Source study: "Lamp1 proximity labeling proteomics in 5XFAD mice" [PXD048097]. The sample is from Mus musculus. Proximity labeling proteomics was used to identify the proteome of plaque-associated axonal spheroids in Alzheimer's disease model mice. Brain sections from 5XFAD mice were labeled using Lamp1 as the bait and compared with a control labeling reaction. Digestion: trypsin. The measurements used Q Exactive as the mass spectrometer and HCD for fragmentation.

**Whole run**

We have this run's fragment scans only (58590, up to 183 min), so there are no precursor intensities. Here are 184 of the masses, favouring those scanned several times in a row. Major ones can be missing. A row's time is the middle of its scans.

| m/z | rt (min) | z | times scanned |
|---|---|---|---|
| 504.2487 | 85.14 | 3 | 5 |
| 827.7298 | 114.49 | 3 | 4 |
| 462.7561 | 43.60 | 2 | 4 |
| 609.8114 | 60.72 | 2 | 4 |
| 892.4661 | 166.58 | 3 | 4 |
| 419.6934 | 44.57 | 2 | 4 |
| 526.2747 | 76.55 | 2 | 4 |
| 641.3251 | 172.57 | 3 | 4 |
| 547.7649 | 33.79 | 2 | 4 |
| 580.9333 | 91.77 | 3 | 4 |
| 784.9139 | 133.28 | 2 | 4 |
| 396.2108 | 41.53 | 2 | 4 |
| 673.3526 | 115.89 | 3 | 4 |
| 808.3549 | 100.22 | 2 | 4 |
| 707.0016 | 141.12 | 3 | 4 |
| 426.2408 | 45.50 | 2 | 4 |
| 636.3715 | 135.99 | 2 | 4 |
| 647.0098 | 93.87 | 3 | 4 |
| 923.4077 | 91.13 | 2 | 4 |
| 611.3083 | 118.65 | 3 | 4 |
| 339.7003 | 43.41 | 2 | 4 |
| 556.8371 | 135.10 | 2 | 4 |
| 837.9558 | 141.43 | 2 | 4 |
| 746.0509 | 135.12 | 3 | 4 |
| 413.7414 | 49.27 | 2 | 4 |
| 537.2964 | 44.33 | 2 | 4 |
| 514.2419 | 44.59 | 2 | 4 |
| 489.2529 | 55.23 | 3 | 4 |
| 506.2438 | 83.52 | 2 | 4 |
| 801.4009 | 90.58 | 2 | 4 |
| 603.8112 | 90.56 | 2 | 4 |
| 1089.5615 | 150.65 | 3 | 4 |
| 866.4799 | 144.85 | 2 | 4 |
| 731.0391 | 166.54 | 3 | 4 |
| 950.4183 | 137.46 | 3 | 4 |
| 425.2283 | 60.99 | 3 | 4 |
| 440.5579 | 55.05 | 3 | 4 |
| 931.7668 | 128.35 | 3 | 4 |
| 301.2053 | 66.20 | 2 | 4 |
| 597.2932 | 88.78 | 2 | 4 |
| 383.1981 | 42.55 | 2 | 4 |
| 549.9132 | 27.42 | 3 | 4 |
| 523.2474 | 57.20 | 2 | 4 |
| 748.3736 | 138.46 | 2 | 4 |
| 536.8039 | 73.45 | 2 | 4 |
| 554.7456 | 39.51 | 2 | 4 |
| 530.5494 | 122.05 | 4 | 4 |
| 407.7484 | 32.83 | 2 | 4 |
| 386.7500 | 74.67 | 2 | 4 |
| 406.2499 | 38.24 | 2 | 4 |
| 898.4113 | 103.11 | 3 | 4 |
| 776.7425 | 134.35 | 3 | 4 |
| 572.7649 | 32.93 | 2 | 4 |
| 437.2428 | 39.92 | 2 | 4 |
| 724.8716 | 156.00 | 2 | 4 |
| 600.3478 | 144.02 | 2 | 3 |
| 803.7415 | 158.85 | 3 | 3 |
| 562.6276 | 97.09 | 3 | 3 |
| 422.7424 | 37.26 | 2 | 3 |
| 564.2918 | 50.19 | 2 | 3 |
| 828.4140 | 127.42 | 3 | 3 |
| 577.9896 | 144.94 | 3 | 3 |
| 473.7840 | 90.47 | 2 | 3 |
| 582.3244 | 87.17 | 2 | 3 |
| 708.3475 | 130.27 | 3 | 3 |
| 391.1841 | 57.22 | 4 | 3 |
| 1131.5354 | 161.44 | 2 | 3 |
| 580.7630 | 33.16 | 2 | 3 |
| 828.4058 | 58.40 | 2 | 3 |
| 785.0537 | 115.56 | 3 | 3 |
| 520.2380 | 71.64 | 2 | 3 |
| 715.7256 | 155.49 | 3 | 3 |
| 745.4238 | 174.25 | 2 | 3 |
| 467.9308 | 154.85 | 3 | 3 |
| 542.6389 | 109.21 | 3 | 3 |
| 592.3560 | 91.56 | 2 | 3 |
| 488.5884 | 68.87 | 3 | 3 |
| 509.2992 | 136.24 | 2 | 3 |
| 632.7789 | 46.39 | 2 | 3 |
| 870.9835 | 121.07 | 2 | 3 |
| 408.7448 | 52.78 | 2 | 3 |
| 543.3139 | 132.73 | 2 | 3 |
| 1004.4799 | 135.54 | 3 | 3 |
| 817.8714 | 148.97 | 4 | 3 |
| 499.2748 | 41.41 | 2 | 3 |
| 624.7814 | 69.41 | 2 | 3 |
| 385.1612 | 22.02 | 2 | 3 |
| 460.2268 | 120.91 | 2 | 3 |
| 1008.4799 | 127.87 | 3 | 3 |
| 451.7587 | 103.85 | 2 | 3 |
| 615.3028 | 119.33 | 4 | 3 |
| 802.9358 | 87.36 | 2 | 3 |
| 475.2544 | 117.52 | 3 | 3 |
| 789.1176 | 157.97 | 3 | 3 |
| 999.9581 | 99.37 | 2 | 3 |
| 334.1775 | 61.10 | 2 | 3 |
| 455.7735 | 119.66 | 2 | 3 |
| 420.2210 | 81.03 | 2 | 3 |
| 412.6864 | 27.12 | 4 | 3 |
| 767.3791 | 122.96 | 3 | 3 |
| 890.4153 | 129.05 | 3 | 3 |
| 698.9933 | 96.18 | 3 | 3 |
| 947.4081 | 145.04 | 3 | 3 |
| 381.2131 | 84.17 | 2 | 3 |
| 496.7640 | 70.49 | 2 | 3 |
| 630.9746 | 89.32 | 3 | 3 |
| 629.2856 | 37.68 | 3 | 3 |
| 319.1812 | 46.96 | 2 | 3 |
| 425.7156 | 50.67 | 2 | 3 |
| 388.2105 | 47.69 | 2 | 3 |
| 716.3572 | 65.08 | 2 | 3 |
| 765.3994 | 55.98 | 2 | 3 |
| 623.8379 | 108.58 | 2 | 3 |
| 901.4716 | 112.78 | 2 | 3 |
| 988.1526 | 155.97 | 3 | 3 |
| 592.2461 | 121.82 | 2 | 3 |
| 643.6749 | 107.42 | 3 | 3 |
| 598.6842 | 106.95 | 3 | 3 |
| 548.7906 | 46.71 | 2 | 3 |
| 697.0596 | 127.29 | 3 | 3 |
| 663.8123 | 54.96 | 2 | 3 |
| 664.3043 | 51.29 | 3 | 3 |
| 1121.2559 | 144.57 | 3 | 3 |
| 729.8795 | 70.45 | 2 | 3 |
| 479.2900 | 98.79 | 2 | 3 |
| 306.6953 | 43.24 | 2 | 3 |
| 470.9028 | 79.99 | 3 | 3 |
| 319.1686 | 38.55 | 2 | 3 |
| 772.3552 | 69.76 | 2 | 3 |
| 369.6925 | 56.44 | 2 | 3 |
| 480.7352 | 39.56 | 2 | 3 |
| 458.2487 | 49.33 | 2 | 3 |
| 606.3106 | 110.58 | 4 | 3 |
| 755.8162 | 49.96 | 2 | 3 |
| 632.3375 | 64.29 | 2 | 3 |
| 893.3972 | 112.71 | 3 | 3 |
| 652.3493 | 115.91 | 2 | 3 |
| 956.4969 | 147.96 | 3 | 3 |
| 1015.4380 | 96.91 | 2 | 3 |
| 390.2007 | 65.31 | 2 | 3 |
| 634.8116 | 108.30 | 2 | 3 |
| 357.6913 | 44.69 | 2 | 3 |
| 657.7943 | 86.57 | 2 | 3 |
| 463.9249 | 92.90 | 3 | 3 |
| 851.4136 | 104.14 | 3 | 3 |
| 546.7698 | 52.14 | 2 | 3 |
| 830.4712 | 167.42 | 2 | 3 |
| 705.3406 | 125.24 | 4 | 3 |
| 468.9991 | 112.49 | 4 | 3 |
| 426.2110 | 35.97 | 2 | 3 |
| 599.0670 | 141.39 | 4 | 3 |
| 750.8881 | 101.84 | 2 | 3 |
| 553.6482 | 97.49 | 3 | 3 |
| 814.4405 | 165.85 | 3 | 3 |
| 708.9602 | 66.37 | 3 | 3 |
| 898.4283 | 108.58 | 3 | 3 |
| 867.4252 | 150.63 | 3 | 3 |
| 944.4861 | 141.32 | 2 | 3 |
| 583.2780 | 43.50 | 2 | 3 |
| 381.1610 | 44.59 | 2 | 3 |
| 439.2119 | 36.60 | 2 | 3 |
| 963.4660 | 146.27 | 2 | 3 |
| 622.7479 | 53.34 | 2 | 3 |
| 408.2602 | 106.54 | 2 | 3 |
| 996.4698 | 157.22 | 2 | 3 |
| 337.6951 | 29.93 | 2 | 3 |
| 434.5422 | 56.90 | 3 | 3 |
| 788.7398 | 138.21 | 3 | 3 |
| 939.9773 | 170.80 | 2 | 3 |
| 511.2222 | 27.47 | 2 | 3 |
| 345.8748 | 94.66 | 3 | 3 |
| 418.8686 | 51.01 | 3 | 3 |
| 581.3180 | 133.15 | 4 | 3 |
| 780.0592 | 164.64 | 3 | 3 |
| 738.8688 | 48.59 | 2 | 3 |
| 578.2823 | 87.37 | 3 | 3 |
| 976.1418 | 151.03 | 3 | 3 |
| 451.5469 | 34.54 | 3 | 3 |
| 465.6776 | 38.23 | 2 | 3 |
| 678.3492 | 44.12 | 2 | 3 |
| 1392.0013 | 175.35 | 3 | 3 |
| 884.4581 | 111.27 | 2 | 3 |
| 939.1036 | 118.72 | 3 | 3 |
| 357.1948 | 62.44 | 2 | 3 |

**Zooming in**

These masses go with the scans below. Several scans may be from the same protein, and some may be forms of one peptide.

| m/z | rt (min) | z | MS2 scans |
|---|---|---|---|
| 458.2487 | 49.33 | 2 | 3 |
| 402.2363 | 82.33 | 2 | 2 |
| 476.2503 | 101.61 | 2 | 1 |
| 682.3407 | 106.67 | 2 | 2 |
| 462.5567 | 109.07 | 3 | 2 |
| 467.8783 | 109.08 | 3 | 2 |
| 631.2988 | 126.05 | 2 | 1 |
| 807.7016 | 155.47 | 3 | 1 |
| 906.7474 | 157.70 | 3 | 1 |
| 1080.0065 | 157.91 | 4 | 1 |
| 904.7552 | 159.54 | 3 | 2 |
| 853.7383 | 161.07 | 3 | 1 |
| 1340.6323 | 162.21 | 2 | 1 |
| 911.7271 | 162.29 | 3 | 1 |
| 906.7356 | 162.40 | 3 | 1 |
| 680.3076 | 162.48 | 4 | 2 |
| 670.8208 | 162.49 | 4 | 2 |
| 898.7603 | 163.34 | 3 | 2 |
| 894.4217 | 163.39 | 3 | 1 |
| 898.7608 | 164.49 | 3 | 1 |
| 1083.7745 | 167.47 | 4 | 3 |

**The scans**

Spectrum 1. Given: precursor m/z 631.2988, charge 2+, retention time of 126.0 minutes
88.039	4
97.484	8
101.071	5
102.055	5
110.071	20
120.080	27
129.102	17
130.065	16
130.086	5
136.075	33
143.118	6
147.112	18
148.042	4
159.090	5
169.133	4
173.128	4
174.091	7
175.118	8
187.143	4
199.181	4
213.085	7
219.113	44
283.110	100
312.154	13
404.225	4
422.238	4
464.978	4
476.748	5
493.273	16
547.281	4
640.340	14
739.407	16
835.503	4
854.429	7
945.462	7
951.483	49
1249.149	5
Peak annotations:
147.112 y(1) +K
422.238 y(3) +QF
493.273 y(4) +A
640.340 y(5) +F
739.407 y(6) +V
854.429 y(7) +D
951.483 y(8) +P
129.102 y(1)-H2O
130.086 y(1)-NH3
404.225 y(3)-H2O
283.110 a(2)
213.085 internal-PD
219.113 internal-FA
312.154 internal-PDV
88.039 immonium D
101.071 immonium Q
120.080 immonium F
136.075 immonium Y
Candidates, best first:
1. M(+15.99)YPDVFAQFK [high]

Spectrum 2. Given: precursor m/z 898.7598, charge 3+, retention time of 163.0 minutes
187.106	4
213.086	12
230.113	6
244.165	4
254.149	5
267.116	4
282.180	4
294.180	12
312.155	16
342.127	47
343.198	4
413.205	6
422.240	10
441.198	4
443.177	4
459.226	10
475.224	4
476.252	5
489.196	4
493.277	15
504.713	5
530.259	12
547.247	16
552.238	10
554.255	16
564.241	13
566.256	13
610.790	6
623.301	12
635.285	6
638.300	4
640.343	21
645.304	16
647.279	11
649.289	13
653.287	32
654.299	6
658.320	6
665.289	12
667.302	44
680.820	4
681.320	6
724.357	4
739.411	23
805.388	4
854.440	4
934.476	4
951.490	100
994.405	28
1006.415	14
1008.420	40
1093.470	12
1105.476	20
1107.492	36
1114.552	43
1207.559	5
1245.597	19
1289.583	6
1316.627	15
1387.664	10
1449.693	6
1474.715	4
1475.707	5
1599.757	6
Peak annotations:
294.180 y(2) +FK
422.240 y(3) +Q
493.277 y(4) +A
640.343 y(5) +F
739.411 y(6) +V
854.440 y(7) +D
951.490 y(8) +P
476.252 y(8)^2+
1114.552 y(9) +Y
1245.597 y(10) +M
623.301 y(10)^2+
1316.627 y(11) +A
1387.664 y(12) +A
1474.715 y(13) +S
566.256 b(5)
667.302 b(6) +T
1008.420 b(9) +PED
504.713 b(9)^2+
1107.492 b(10) +V
554.255 b(10)^2+
610.790 b(11)^2+ +L
654.299 b(12)^2+ +S
1449.693 b(14) +AA
934.476 y(8)-NH3
649.289 b(6)-H2O
1289.583 b(12)-H2O
645.304 b(12)-H2O^2+
680.820 b(13)-H2O^2+
213.086 internal-PD
230.113 internal-SAA
312.155 internal-PDV
342.127 internal-PED
343.198 internal-LSAA
441.198 internal-PEDV
443.177 internal-TPED
459.226 internal-PDVF
530.259 internal-PDVFA
658.320 internal-PDVFAQ
681.320 b(13)-H2O^2+ isotope
1475.707 y(13) isotope
Candidates, best first:
1. HGE(+14.02)EVTPEDVLSAAMYPDVFAQFK [low]
2. HGEE(+14.02)VTPEDVLSAAMYPDVFAQFK [low]

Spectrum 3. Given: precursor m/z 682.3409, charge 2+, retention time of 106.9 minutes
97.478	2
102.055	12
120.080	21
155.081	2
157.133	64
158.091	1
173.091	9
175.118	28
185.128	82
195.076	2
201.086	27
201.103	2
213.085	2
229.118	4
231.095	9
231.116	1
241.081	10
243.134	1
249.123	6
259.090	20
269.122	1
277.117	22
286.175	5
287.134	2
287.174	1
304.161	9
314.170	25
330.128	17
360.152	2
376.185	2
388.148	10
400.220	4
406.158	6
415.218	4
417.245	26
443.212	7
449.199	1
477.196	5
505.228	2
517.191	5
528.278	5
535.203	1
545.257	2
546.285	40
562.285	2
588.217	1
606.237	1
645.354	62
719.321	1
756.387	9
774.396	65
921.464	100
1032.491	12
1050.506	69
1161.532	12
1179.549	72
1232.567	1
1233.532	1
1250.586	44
Peak annotations:
175.118 y(1) +R
304.161 y(2) +E
417.245 y(3) +L
546.285 y(4) +E
645.354 y(5) +V
774.396 y(6) +E
921.464 y(7) +F
1050.506 y(8) +E
1179.549 y(9) +E
1250.586 y(10) +A
185.128 b(2) +IA
314.170 b(3) +E
443.212 b(4) +E
719.321 b(6) +FE
158.091 y(1)-NH3
287.134 y(2)-NH3
400.220 y(3)-NH3
528.278 y(4)-H2O
756.387 y(6)-H2O
1032.491 y(8)-H2O
1161.532 y(9)-H2O
1232.567 y(10)-H2O
157.133 a(2)
286.175 a(3)
415.218 a(4)
173.091 internal-AE-CO
201.086 internal-AE
229.118 internal-EV
231.095 internal-EE-CO
241.081 internal-EE-H2O
243.134 internal-EL
249.123 internal-EF-CO
259.090 internal-EE
277.117 internal-EF
330.128 internal-AEE
376.185 internal-FEV
388.148 internal-EEF-H2O
406.158 internal-EEF
477.196 internal-AEEF
505.228 internal-EFEV
535.203 internal-EEFE
102.055 immonium E
120.080 immonium F
Candidates, best first:
1. IAEEFEVELER [high]

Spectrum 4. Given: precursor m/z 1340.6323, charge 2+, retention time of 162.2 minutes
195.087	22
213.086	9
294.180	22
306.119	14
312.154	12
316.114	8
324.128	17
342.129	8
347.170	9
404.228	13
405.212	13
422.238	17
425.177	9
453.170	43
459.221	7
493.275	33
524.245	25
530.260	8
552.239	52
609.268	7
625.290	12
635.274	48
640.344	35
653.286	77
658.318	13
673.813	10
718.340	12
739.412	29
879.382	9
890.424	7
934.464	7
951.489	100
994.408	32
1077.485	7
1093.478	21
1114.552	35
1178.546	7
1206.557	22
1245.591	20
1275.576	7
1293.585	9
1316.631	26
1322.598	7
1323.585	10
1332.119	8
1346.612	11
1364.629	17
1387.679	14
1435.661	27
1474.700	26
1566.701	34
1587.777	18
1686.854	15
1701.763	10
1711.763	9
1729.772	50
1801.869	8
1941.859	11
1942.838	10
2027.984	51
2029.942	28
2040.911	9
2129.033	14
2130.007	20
Compared with scan 1, the neutral mass is about 1418.67 Da heavier. Shared peaks include that scan's y(3), y(4), y(5), y(6) and y(8).
Peak annotations:
294.180 y(2) +FK
422.238 y(3) +Q
493.275 y(4) +A
640.344 y(5) +F
739.412 y(6) +V
951.489 y(8) +PD
1114.552 y(9) +Y
1245.591 y(10) +M
1316.631 y(11) +A
1387.679 y(12) +A
1474.700 y(13) +S
1587.777 y(14) +L
1686.854 y(15) +V
1801.869 y(16) +D
2027.984 y(18) +PE
2129.033 y(19) +T
195.087 b(2) +HG
324.128 b(3) +E
453.170 b(4) +E
552.239 b(5) +V
653.286 b(6) +T
879.382 b(8) +PE
994.408 b(9) +D
1093.478 b(10) +V
1206.557 b(11) +L
1293.585 b(12) +S
1364.629 b(13) +A
1435.661 b(14) +A
718.340 b(14)^2+
1566.701 b(15) +M
1729.772 b(16) +Y
1941.859 b(18) +PD
2040.911 b(19) +V
404.228 y(3)-H2O
405.212 y(3)-NH3
934.464 y(8)-NH3
306.119 b(3)-H2O
635.274 b(6)-H2O
1275.576 b(12)-H2O
1346.612 b(13)-H2O
673.813 b(13)-H2O^2+
1711.763 b(16)-H2O
425.177 a(4)
524.245 a(5)
625.290 a(6)
1701.763 a(16)
1332.119 precursor-NH3^2+
213.086 internal-PD
312.154 internal-PDV
316.114 internal-GEE
342.129 internal-PED
347.170 internal-FAQ
459.221 internal-PDVF
530.260 internal-PDVFA
658.318 internal-PDVFAQ
Candidates, best first:
1. HGEEVTPEDVLSAAMYPDVFAQFK [high]

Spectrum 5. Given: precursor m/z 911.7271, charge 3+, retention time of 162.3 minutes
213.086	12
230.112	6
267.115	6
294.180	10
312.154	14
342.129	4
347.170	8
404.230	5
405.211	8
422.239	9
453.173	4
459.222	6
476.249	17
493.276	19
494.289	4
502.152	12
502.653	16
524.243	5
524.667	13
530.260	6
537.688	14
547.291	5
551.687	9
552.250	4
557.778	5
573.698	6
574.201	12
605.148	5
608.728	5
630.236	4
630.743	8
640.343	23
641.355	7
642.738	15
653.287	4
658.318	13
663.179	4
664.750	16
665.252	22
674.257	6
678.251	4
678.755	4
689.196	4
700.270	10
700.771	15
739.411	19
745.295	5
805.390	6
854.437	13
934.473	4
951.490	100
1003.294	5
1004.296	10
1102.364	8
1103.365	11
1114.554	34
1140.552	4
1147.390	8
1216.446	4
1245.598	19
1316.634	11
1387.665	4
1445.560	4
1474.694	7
Peak annotations: none
Candidates, best first: unassigned

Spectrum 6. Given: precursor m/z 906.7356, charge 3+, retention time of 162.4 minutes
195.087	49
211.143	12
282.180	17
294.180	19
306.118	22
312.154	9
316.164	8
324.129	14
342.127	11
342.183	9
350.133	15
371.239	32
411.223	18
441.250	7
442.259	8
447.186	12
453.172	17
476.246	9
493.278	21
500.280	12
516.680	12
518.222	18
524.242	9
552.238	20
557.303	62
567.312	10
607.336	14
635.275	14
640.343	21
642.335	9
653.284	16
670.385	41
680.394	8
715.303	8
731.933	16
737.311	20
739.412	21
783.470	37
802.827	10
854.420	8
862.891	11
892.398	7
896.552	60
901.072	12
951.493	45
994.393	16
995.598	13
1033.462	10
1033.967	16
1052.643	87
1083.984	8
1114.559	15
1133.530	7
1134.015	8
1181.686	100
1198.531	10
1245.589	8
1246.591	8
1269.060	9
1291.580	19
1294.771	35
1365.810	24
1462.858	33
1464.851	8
Compared with scan 4, this peptide measures about 37.93 Da heavier. The peaks in common include scan 4's b(6), y(2), y(4), y(5), y(6), y(8), y(9) and y(10). Moved by the same mass, divided by the ion's charge: that scan's b(14)^2+ to 737.311.
Peak annotations:
294.180 y(2) +FK
493.278 y(4) +AQ
640.343 y(5) +F
739.412 y(6) +V
951.493 y(8) +PD
476.246 y(8)^2+
1114.559 y(9) +Y
1245.589 y(10) +M
1033.462 y(18)^2+
1083.984 y(19)^2+ +T
1133.530 y(20)^2+ +V
195.087 b(2) +HG
324.129 b(3) +E
453.172 b(4) +E
552.238 b(5) +V
653.284 b(6) +T
516.680 b(9)^2+ +PED(+37.95)
737.311 b(14)^2+
802.827 b(15)^2+ +M
306.118 b(3)-H2O
635.275 b(6)-H2O
524.242 a(5)
901.072 precursor-NH3^3+
312.154 internal-PDV
1033.967 y(18)^2+ isotope
1246.591 y(10) isotope
Candidates, best first:
1. HGEEVTPEDVLSAAMYPDVFAQFK with a calcium ion in place of two protons (+37.947 Da); the site is not settled [fairly high]

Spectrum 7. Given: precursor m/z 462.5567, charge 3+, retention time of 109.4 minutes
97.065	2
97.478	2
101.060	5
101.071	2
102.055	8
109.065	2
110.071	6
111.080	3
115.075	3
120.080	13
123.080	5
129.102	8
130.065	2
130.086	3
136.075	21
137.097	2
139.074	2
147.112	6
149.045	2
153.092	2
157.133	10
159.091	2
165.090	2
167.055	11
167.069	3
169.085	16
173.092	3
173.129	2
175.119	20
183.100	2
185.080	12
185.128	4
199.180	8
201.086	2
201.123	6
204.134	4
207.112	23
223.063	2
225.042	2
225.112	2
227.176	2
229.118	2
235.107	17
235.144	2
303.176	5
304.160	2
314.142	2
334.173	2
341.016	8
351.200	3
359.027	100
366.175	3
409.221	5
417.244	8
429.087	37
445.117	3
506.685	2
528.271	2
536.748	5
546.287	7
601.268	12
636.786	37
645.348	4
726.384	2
Compared with scan 3, this peptide measures about 21.98 Da heavier. Shared peaks include that scan's b(2), y(1), y(2), y(3), y(4) and y(5).
Peak annotations:
175.119 y(1) +R
304.160 y(2) +E
417.244 y(3) +L
546.287 y(4) +E
645.348 y(5) +V
536.748 y(8)^2+ +E(+21.98)FE
601.268 y(9)^2+ +E
636.786 y(10)^2+ +A
185.128 b(2) +IA
528.271 y(4)-H2O
157.133 a(2)
102.055 immonium E
120.080 immonium F
Candidates, best first:
1. IAEEFEVELER with a sodium ion in place of a proton (+21.982 Da) (unlocalised) [fairly high]

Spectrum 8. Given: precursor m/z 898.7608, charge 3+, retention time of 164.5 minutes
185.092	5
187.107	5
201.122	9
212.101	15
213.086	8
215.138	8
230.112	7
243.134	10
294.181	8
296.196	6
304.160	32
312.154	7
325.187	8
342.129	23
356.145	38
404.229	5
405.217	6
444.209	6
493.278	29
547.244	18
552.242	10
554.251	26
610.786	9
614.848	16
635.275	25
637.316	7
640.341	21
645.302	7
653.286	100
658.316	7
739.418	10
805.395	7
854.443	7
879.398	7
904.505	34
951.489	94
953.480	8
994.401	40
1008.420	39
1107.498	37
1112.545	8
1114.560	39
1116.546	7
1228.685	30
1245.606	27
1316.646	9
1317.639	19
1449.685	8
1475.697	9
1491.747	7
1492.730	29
Peak annotations: none
Candidates, best first: not identified

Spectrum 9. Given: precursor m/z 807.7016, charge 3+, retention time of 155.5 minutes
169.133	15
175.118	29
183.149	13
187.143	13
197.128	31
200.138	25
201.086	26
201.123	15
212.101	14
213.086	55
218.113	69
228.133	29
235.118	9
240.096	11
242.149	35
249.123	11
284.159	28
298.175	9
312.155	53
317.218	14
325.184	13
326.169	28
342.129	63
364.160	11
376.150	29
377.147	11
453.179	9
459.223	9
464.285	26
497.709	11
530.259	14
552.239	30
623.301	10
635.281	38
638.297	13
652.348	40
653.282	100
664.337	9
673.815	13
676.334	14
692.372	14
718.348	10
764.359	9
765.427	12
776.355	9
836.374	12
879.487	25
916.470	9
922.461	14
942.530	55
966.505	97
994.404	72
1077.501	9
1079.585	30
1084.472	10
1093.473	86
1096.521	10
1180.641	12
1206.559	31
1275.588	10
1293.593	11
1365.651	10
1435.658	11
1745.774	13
Relative to scan 4, the neutral mass is about 259.17 Da lighter. Shared peaks include scan 4's b(5), b(6), b(9), b(10), b(11), b(12), b(14) and b(14)^2+.
Peak annotations:
218.113 y(2) +AQ
676.334 y(6)
453.179 b(4)
552.239 b(5) +V
653.282 b(6) +T
994.404 b(9) +PED
497.709 b(9)^2+
1093.473 b(10) +V
1206.559 b(11) +L
1293.593 b(12) +S
1435.658 b(14) +AA
718.348 b(14)^2+
1745.774 b(16) +M(+15.99)Y
201.086 y(2)-NH3
635.281 b(6)-H2O
1275.588 b(12)-H2O
638.297 b(12)-H2O^2+
673.815 b(13)-H2O^2+
298.175 internal-VTP
312.155 internal-PDV
342.129 internal-PED
376.150 internal-YPD
377.147 internal-SAAM(+15.99)
459.223 internal-PDVF
530.259 internal-PDVFA
Candidates, best first:
1. HGEEVTPEDVLSAAM(+15.99)YPDVFAQ [fairly high]

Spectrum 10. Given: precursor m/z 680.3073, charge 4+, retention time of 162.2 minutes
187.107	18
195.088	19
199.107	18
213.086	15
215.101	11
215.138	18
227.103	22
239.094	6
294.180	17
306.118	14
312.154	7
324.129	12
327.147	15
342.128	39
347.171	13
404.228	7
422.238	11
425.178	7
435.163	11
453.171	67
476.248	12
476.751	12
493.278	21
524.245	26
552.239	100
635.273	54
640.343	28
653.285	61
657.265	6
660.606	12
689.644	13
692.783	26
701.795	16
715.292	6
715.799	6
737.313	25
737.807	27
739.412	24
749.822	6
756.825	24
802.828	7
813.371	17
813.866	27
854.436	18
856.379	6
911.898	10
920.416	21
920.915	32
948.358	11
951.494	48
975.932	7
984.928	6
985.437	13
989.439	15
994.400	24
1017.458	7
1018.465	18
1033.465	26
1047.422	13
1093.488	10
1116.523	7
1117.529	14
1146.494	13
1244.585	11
Same neutral mass and time as scan 6, whose b(15)^2+, y(2), y(4), y(5), y(6), y(8), y(8)^2+ and y(18)^2+ recur. So it is probably the same peptide, though this scan can't settle it alone.
Peak annotations: none
Candidates, best first: no reliable match

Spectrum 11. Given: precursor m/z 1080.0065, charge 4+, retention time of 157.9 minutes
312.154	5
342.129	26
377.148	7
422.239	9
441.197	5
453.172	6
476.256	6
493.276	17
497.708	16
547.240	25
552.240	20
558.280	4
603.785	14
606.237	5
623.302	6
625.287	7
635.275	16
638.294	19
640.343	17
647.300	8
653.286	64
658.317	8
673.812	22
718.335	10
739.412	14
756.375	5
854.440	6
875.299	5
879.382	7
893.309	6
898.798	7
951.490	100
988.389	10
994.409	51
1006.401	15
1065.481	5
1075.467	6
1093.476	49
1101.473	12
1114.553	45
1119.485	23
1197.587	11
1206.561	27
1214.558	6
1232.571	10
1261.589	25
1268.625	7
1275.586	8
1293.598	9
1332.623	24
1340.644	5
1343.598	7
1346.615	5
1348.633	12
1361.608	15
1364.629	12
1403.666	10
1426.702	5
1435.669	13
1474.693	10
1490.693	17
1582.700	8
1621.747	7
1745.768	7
Peak annotations:
453.172 b(4)
552.240 b(5) +V
653.286 b(6) +T
879.382 b(8) +PE
994.409 b(9) +D
497.708 b(9)^2+
1093.476 b(10) +V
547.240 b(10)^2+
1206.561 b(11) +L
603.785 b(11)^2+
1293.598 b(12) +S
647.300 b(12)^2+
1364.629 b(13) +A
1435.669 b(14) +A
718.335 b(14)^2+
635.275 b(6)-H2O
1075.467 b(10)-H2O
1275.586 b(12)-H2O
638.294 b(12)-H2O^2+
1346.615 b(13)-H2O
673.812 b(13)-H2O^2+
1065.481 a(10)
312.154 internal-PDV
342.129 internal-PED
441.197 internal-PEDV
658.317 internal-PDVFAQ
Candidates, best first:
1. HGEEVTPEDVLSAAMYPDVFAQFKDFTATFGPLDSLN(+0.98)TR [low]
2. HGEEVTPEDVLSAAMYPDVFAQFKDFTATFGPLDSLNTR isolated at M+1 [very low]
3. HGEEVTPEDVLSAAMYPDVFAQ(+0.98)FKDFTATFGPLDSLNTR [very low]

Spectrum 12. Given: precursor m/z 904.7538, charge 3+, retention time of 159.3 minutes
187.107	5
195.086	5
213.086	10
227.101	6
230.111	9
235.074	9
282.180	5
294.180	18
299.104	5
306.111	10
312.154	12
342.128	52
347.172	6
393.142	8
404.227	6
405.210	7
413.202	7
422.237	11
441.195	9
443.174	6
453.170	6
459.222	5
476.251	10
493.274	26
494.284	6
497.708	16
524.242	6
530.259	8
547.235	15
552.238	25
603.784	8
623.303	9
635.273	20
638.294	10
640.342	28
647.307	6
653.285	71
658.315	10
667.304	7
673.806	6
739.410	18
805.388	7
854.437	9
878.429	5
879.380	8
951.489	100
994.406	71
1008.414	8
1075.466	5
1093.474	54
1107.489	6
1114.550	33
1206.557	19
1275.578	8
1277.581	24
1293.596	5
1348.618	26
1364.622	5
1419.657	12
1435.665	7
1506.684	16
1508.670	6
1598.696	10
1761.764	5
Against scan 4, the neutral mass is about 31.99 Da heavier. Recurring here: scan 4's b(14), y(2), y(3), y(4), y(5), y(6), y(8) and y(9). Shifted by that mass: scan 4's b(15) to 1598.696, b(16) to 1761.764, y(10) to 1277.581, y(11) to 1348.618, y(12) to 1419.657.
Peak annotations:
294.180 y(2) +FK
422.237 y(3) +Q
493.274 y(4) +A
640.342 y(5) +F
739.410 y(6) +V
854.437 y(7) +D
951.489 y(8) +P
476.251 y(8)^2+
1114.550 y(9) +Y
1277.581 y(10) +M(+31.99)
1348.618 y(11) +A
1419.657 y(12) +A
1506.684 y(13) +S
195.086 b(2) +HG
453.170 b(4) +EE
552.238 b(5) +V
653.285 b(6) +T
879.380 b(8) +PE
994.406 b(9) +D
497.708 b(9)^2+
1093.474 b(10) +V
547.235 b(10)^2+
1206.557 b(11) +L
603.784 b(11)^2+
1293.596 b(12) +S
1364.622 b(13) +A
1435.665 b(14) +A
1598.696 b(15) +M(+31.99)
1761.764 b(16) +Y
404.227 y(3)-H2O
405.210 y(3)-NH3
635.273 b(6)-H2O
1075.466 b(10)-H2O
1275.578 b(12)-H2O
638.294 b(12)-H2O^2+
673.806 b(13)-H2O^2+
524.242 a(5)
213.086 internal-PD
227.101 internal-PE
230.111 internal-SAA
235.074 internal-AM(+31.99)
306.111 internal-AAM(+31.99)
312.154 internal-PDV
342.128 internal-PED
347.172 internal-FAQ
393.142 internal-SAAM(+31.99)
441.195 internal-PEDV
443.174 internal-TPED
459.222 internal-PDVF
530.259 internal-PDVFA
658.315 internal-PDVFAQ
Candidates, best first:
1. HGEEVTPEDVLSAAM(+31.99)YPDVFAQFK [fairly high]

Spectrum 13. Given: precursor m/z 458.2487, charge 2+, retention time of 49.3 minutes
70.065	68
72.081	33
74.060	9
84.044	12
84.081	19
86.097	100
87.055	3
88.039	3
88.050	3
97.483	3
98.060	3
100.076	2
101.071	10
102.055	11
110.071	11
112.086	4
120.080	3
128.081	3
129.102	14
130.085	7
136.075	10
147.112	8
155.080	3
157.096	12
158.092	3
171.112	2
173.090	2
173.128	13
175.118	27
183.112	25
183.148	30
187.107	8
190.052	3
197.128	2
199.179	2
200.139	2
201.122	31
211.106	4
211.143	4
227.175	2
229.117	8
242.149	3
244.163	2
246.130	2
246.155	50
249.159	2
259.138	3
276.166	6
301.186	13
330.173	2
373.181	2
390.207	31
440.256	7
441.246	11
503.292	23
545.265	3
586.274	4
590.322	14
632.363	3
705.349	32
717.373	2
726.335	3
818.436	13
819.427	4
Peak annotations:
175.118 y(1) +R
276.166 y(2) +T
390.207 y(3) +N
503.292 y(4) +L
590.322 y(5) +S
705.349 y(6) +D
818.436 y(7) +L
211.143 b(2) +PL
158.092 y(1)-NH3
259.138 y(2)-NH3
373.181 y(3)-NH3
183.148 a(2)
173.128 internal-SL-CO
183.112 internal-SL-H2O
201.122 internal-SL
229.117 internal-LD
70.065 immonium P
74.060 immonium T
86.097 immonium L/I
87.055 immonium N
88.039 immonium D
112.086 immonium R-NH3
Candidates, best first:
1. PLDSLNTR [high]

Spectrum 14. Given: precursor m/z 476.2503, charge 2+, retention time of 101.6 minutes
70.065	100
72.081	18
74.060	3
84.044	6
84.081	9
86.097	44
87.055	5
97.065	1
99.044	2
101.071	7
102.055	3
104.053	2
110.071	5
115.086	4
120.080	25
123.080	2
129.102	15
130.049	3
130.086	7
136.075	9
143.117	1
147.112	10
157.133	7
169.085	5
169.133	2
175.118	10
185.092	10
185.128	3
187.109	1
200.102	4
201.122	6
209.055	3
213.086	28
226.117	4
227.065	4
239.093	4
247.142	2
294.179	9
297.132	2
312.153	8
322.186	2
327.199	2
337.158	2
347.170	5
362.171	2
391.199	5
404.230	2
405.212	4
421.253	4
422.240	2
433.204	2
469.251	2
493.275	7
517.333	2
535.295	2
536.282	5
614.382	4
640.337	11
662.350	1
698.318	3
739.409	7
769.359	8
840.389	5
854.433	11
Relative to scan 4, this peptide measures about 1728.76 Da lighter. Shared peaks include scan 4's y(2), y(3), y(4), y(5) and y(6). Shifted by that mass: scan 4's b(19) to 312.153 (b(3) here).
Peak annotations:
147.112 y(1) +K
294.179 y(2) +F
422.240 y(3) +Q
493.275 y(4) +A
247.142 y(4)^2+
640.337 y(5) +F
739.409 y(6) +V
854.433 y(7) +D
213.086 b(2) +PD
312.153 b(3) +V
129.102 y(1)-H2O
130.086 y(1)-NH3
404.230 y(3)-H2O
405.212 y(3)-NH3
185.092 a(2)
200.102 internal-AQ
347.170 internal-FAQ
362.171 internal-DVF
433.204 internal-DVFA
70.065 immonium P
72.081 immonium V
84.044 immonium Q-NH3
84.081 immonium K-NH3
101.071 immonium Q
120.080 immonium F
Candidates, best first:
1. PDVFAQFK [high]

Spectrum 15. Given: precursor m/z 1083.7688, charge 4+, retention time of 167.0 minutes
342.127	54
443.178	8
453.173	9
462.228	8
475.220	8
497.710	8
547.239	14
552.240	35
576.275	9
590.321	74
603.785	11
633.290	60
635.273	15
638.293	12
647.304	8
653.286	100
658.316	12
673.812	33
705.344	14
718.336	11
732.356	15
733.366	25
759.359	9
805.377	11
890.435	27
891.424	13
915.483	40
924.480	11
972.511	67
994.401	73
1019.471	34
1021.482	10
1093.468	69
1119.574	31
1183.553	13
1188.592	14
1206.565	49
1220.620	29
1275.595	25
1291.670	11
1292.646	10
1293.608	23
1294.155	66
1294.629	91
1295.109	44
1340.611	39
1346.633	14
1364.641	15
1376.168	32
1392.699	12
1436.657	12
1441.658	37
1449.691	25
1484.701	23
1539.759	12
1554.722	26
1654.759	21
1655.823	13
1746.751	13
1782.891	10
Relative to scan 9, the neutral mass is about 1910.96 Da heavier. Shared peaks include scan 9's b(5), b(6), b(9), b(9)^2+, b(10), b(11), b(12) and b(14)^2+.
Peak annotations:
590.321 y(5)
705.344 y(6) +D
915.483 y(8) +PL
972.511 y(9) +G
1119.574 y(10) +F
1220.620 y(11) +T
1291.670 y(12) +A
1392.699 y(13) +T
1539.759 y(14) +F
1782.891 y(16) +KD
1294.155 y(23)^2+
1484.701 y(26)^2+ +AM(+15.99)Y
453.173 b(4)
552.240 b(5) +V
653.286 b(6) +T
994.401 b(9) +PED
497.710 b(9)^2+
1093.468 b(10) +V
547.239 b(10)^2+
1206.565 b(11) +L
603.785 b(11)^2+
1293.608 b(12) +S
647.304 b(12)^2+
1364.641 b(13) +A
718.336 b(14)^2+ +A
1275.595 b(23)^2+
1554.722 y(28)-H2O^2+
635.273 b(6)-H2O
638.293 b(12)-H2O^2+
1346.633 b(13)-H2O
673.812 b(13)-H2O^2+
342.127 internal-PED
443.178 internal-TPED
475.220 internal-YPDV
658.316 internal-PDVFAQ
Candidates, best first:
1. HGEEVTPEDVLSAAM(+15.99)YPDVFAQFKDFTATFGPLDSLNTR [high]

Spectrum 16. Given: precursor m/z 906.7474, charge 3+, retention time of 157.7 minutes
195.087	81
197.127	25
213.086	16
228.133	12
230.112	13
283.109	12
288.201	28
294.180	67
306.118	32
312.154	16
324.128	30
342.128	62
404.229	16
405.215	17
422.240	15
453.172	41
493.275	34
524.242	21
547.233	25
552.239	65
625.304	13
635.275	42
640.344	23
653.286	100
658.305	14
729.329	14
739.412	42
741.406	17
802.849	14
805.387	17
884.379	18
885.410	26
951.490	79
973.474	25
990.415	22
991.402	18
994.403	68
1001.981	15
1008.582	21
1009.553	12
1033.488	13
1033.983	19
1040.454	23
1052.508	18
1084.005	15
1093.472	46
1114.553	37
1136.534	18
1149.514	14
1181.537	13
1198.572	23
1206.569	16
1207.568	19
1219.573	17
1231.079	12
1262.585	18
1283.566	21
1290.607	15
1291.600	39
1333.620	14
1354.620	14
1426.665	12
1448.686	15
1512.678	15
Peak annotations: none
Candidates, best first: unknown

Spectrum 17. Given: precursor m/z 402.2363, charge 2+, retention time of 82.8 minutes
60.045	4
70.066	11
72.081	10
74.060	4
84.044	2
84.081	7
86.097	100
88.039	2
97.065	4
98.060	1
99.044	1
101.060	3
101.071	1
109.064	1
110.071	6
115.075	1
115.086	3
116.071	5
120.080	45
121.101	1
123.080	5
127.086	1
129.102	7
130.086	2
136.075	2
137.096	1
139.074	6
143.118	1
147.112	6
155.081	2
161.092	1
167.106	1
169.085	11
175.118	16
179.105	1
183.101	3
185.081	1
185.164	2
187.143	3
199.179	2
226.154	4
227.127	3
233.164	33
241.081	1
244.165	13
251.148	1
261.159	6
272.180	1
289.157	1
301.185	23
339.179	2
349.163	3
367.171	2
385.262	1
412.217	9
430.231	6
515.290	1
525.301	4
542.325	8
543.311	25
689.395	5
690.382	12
Peak annotations:
147.112 y(1) +K
244.165 y(2) +P
301.185 y(3) +G
430.231 y(4) +Q(+0.98)
543.311 y(5) +L
690.382 y(6) +F
261.159 b(2) +LF
129.102 y(1)-H2O
130.086 y(1)-NH3
226.154 y(2)-H2O
412.217 y(4)-H2O
233.164 a(2)
127.086 internal-GP-CO
155.081 internal-GP
70.066 immonium P
84.081 immonium K-NH3
86.097 immonium L/I
120.080 immonium F
Candidates, best first:
1. LFLQ(+0.98)GPK [high]

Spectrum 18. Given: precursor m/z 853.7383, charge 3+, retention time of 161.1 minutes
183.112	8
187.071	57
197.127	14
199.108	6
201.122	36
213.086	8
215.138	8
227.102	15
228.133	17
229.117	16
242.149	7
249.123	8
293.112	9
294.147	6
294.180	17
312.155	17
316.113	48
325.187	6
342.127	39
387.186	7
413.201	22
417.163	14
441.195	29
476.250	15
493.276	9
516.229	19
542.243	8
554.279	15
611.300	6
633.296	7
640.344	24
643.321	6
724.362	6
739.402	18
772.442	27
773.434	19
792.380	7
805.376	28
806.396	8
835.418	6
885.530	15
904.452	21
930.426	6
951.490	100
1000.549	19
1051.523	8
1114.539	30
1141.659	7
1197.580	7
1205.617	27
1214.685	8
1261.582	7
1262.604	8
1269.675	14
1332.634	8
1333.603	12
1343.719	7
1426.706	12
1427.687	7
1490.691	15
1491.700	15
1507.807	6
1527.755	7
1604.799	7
Compared with scan 1, the neutral mass is about 1297.61 Da heavier. The peaks in common include scan 1's y(4), y(5) and y(8).
Peak annotations:
294.180 y(2) +FK
493.276 y(4) +AQ
640.344 y(5) +F
951.490 y(8) +PDV
476.250 y(8)^2+
1261.582 y(10) +M(+15.99)Y
1332.634 y(11) +A
1490.691 y(13) +SA
187.071 b(2) +GE
316.113 b(3) +E
516.229 b(5) +VT
312.155 internal-PDV
342.127 internal-PED
441.195 internal-PEDV
554.279 internal-PEDVL
1491.700 y(13) isotope
Candidates, best first:
1. GEEVTPEDVLSAAM(+15.99)YPDVFAQFK [high]

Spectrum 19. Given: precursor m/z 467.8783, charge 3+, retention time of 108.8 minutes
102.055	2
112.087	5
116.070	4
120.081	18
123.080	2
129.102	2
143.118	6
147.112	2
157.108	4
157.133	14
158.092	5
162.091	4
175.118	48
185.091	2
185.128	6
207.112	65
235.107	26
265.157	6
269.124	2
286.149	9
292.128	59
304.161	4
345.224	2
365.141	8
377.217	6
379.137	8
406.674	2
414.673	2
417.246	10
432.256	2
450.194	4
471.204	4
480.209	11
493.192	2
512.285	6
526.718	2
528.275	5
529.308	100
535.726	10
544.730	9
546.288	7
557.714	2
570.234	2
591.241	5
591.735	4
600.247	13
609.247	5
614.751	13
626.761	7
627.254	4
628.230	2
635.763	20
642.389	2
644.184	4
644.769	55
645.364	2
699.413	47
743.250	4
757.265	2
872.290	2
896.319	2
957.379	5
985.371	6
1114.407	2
Compared with scan 3, the neutral mass is about 37.95 Da heavier. Recurring here: scan 3's b(2), y(1), y(2), y(3), y(4) and y(5). Moved by the same mass: scan 3's b(6) to 757.265.
Peak annotations:
175.118 y(1) +R
304.161 y(2) +E
417.246 y(3) +L
546.288 y(4) +E
645.364 y(5) +V
406.674 y(6)^2+ +E(+37.95)
480.209 y(7)^2+ +F
544.730 y(8)^2+ +E
609.247 y(9)^2+ +E
644.769 y(10)^2+ +A
185.128 b(2) +IA
757.265 b(6)
985.371 b(8) +VE
157.108 y(1)-H2O
158.092 y(1)-NH3
286.149 y(2)-H2O
528.275 y(4)-H2O
471.204 y(7)-H2O^2+
535.726 y(8)-H2O^2+
600.247 y(9)-H2O^2+
635.763 y(10)-H2O^2+
157.133 a(2)
957.379 a(8)
102.055 immonium E
112.087 immonium R-NH3
120.081 immonium F
Candidates, best first:
1. IAEEFEVELER with a calcium ion in place of two protons (+37.947 Da) (unlocalised) [fairly high]

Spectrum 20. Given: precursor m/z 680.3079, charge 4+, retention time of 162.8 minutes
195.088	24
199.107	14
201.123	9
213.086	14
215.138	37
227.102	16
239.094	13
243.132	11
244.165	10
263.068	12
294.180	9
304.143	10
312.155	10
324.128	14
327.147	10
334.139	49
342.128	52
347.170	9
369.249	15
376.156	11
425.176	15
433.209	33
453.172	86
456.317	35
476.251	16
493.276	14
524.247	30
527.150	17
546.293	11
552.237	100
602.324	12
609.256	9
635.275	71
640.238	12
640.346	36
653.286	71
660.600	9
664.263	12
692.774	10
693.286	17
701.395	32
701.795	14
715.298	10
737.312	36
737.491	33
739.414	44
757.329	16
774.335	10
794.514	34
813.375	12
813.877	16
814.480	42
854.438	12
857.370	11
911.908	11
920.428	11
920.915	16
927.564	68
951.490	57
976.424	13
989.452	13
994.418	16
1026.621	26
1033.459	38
Same neutral mass and time as scan 6, whose b(14)^2+, y(2), y(4), y(5), y(6), y(8), y(8)^2+ and y(18)^2+ are here too. So this is probably the same peptide, though this scan can't settle it alone.
Peak annotations: none
Candidates, best first: unidentified

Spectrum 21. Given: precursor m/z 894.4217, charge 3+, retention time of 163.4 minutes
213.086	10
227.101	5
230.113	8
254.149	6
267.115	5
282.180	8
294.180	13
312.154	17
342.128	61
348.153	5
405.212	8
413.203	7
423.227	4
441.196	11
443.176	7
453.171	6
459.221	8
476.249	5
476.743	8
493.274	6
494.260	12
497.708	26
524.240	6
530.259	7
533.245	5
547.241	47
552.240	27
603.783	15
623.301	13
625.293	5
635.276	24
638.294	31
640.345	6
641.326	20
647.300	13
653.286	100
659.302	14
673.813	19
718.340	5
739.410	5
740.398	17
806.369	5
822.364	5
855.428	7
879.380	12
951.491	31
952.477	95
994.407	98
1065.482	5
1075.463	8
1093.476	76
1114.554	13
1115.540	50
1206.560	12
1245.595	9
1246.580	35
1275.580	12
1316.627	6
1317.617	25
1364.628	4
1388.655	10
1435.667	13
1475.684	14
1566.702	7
Compared with scan 4, this peptide measures about 0.99 Da heavier. Shared peaks include scan 4's b(9), b(10), b(11), b(13), b(14), b(14)^2+, b(15) and y(2). Moved by the same mass: scan 4's y(3) to 423.227, y(4) to 494.260, y(5) to 641.326, y(6) to 740.398, y(8) to 952.477.
Peak annotations:
294.180 y(2) +FK
423.227 y(3) +Q(+0.98)
494.260 y(4) +A
641.326 y(5) +F
740.398 y(6) +V
855.428 y(7) +D
952.477 y(8) +P
476.743 y(8)^2+
1115.540 y(9) +Y
1246.580 y(10) +M
1317.617 y(11) +A
1388.655 y(12) +A
1475.684 y(13) +S
453.171 b(4)
552.240 b(5) +V
653.286 b(6) +T
879.380 b(8) +PE
994.407 b(9) +D
497.708 b(9)^2+
1093.476 b(10) +V
547.241 b(10)^2+
1206.560 b(11) +L
603.783 b(11)^2+
647.300 b(12)^2+ +S
1364.628 b(13) +A
1435.667 b(14) +A
718.340 b(14)^2+
1566.702 b(15) +M
405.212 y(3)-H2O
476.249 y(4)-H2O
635.276 b(6)-H2O
1075.463 b(10)-H2O
1275.580 b(12)-H2O
638.294 b(12)-H2O^2+
673.813 b(13)-H2O^2+
625.293 a(6)
1065.482 a(10)
213.086 internal-PD
227.101 internal-PE
230.113 internal-SAA
312.154 internal-PDV
342.128 internal-PED
348.153 internal-FAQ(+0.98)
441.196 internal-PEDV
443.176 internal-TPED
459.221 internal-PDVF
530.259 internal-PDVFA
659.302 internal-PDVFAQ(+0.98)
Candidates, best first:
1. HGEEVTPEDVLSAAMYPDVFAQ(+0.98)FK [high]

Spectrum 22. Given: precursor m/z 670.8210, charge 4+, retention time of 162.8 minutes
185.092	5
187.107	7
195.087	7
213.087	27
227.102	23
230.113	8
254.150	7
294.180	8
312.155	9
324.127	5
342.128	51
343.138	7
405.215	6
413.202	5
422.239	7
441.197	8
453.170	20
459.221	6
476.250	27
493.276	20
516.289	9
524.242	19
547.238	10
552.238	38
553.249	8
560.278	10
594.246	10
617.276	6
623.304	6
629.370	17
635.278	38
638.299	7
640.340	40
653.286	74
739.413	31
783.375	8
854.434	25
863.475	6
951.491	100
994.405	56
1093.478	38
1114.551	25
The same neutral mass as scan 4, in a different charge state. Shared peaks include that scan's b(10), y(2), y(3), y(4), y(5), y(6), y(8) and y(9).
Peak annotations:
294.180 y(2) +FK
422.239 y(3) +Q
493.276 y(4) +A
640.340 y(5) +F
739.413 y(6) +V
854.434 y(7) +D
951.491 y(8) +P
476.250 y(8)^2+
1114.551 y(9) +Y
623.304 y(10)^2+ +M
195.087 b(2) +HG
324.127 b(3) +E
453.170 b(4) +E
552.238 b(5) +V
653.286 b(6) +T
994.405 b(9) +PED
1093.478 b(10) +V
547.238 b(10)^2+
405.215 y(3)-NH3
635.278 b(6)-H2O
638.299 b(12)-H2O^2+
524.242 a(5)
185.092 internal-PD-CO
213.087 internal-PD
227.102 internal-PE
230.113 internal-SAA
312.155 internal-PDV
342.128 internal-PED
441.197 internal-PEDV
459.221 internal-PDVF
Candidates, best first:
1. HGEEVTPEDVLSAAMYPDVFAQFK [high]

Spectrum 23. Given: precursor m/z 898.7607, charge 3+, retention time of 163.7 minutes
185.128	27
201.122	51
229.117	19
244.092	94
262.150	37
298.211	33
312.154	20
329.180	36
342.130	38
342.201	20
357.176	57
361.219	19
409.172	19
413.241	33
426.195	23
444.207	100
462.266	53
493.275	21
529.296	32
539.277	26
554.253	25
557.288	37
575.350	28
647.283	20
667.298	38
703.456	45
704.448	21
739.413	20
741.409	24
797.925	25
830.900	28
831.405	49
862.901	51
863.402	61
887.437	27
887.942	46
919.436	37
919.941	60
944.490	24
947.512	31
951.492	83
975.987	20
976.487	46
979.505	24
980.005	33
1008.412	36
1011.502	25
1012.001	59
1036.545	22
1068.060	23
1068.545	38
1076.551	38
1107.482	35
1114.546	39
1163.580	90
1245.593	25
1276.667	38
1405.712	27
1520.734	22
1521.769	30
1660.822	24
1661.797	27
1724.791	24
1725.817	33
Peak annotations:
493.275 y(4)
739.413 y(6) +VF
951.492 y(8) +PD
1114.546 y(9) +Y
1245.593 y(10) +M
667.298 b(6)
1008.412 b(9) +PED
1107.482 b(10) +V
554.253 b(10)^2+
863.402 b(16)-H2O^2+
Candidates, best first:
1. HGE(+14.02)EVTPEDVLSAAMYPDVFAQFK [very low]
2. HGEE(+14.02)VTPEDVLSAAMYPDVFAQFK [very low]

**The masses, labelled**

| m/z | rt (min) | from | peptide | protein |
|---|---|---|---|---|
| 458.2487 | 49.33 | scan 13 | PLDSLNTR | Pc |
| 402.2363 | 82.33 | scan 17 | LFLQ(+0.98)GPK | Pc |
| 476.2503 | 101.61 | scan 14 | PDVFAQFK | Pc |
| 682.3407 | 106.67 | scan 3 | IAEEFEVELER | Pc |
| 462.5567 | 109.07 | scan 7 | IAEEFEVELER and a sodium ion in place of a proton (+21.982 Da), position not fixed by the fragments | Pc |
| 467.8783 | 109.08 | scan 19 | IAEEFEVELER + a calcium ion in place of two protons (+37.947 Da) (site open) | Pc |
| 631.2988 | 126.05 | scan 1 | M(+15.99)YPDVFAQFK | Pc |
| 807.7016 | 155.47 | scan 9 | HGEEVTPEDVLSAAM(+15.99)YPDVFAQ | Pc |
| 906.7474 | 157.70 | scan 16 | unlabelled | - |
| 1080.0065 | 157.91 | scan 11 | HGEEVTPEDVLSAAMYPDVFAQFKDFTATFGPLDSLN(+0.98)TR (uncertain) | Pc |
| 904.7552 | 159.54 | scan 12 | HGEEVTPEDVLSAAM(+31.99)YPDVFAQFK | Pc |
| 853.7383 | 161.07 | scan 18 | GEEVTPEDVLSAAM(+15.99)YPDVFAQFK | Pc |
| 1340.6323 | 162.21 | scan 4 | HGEEVTPEDVLSAAMYPDVFAQFK | Pc |
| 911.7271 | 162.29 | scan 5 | unlabelled | - |
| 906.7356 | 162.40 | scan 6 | HGEEVTPEDVLSAAMYPDVFAQFK plus a calcium ion in place of two protons (+37.947 Da), site not determined | Pc |
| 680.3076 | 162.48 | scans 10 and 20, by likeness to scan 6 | HGEEVTPEDVLSAAMYPDVFAQFK, carrying a calcium ion in place of two protons (+37.947 Da) at an undetermined site | Pc |
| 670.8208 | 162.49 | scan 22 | HGEEVTPEDVLSAAMYPDVFAQFK | Pc |
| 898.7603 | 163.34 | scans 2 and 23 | HGE(+14.02)EVTPEDVLSAAMYPDVFAQFK (only a guess) | Pc, if the peptide is right |
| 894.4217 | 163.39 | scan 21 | HGEEVTPEDVLSAAMYPDVFAQ(+0.98)FK | Pc |
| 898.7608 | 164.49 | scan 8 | unlabelled | - |
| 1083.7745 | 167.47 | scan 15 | HGEEVTPEDVLSAAM(+15.99)YPDVFAQFKDFTATFGPLDSLNTR | Pc |

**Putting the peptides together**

- Scans 1, 3, 4, 6, 7, 9, 11, 12, 13, 14, 15, 17, 18, 19, 21 and 22: 9 peptides of Pyruvate carboxylase, mitochondrial (Pc, Q05920). These scans cover residues 998-1054 of its 1178 residues. Scans 2 and 23 may belong here too.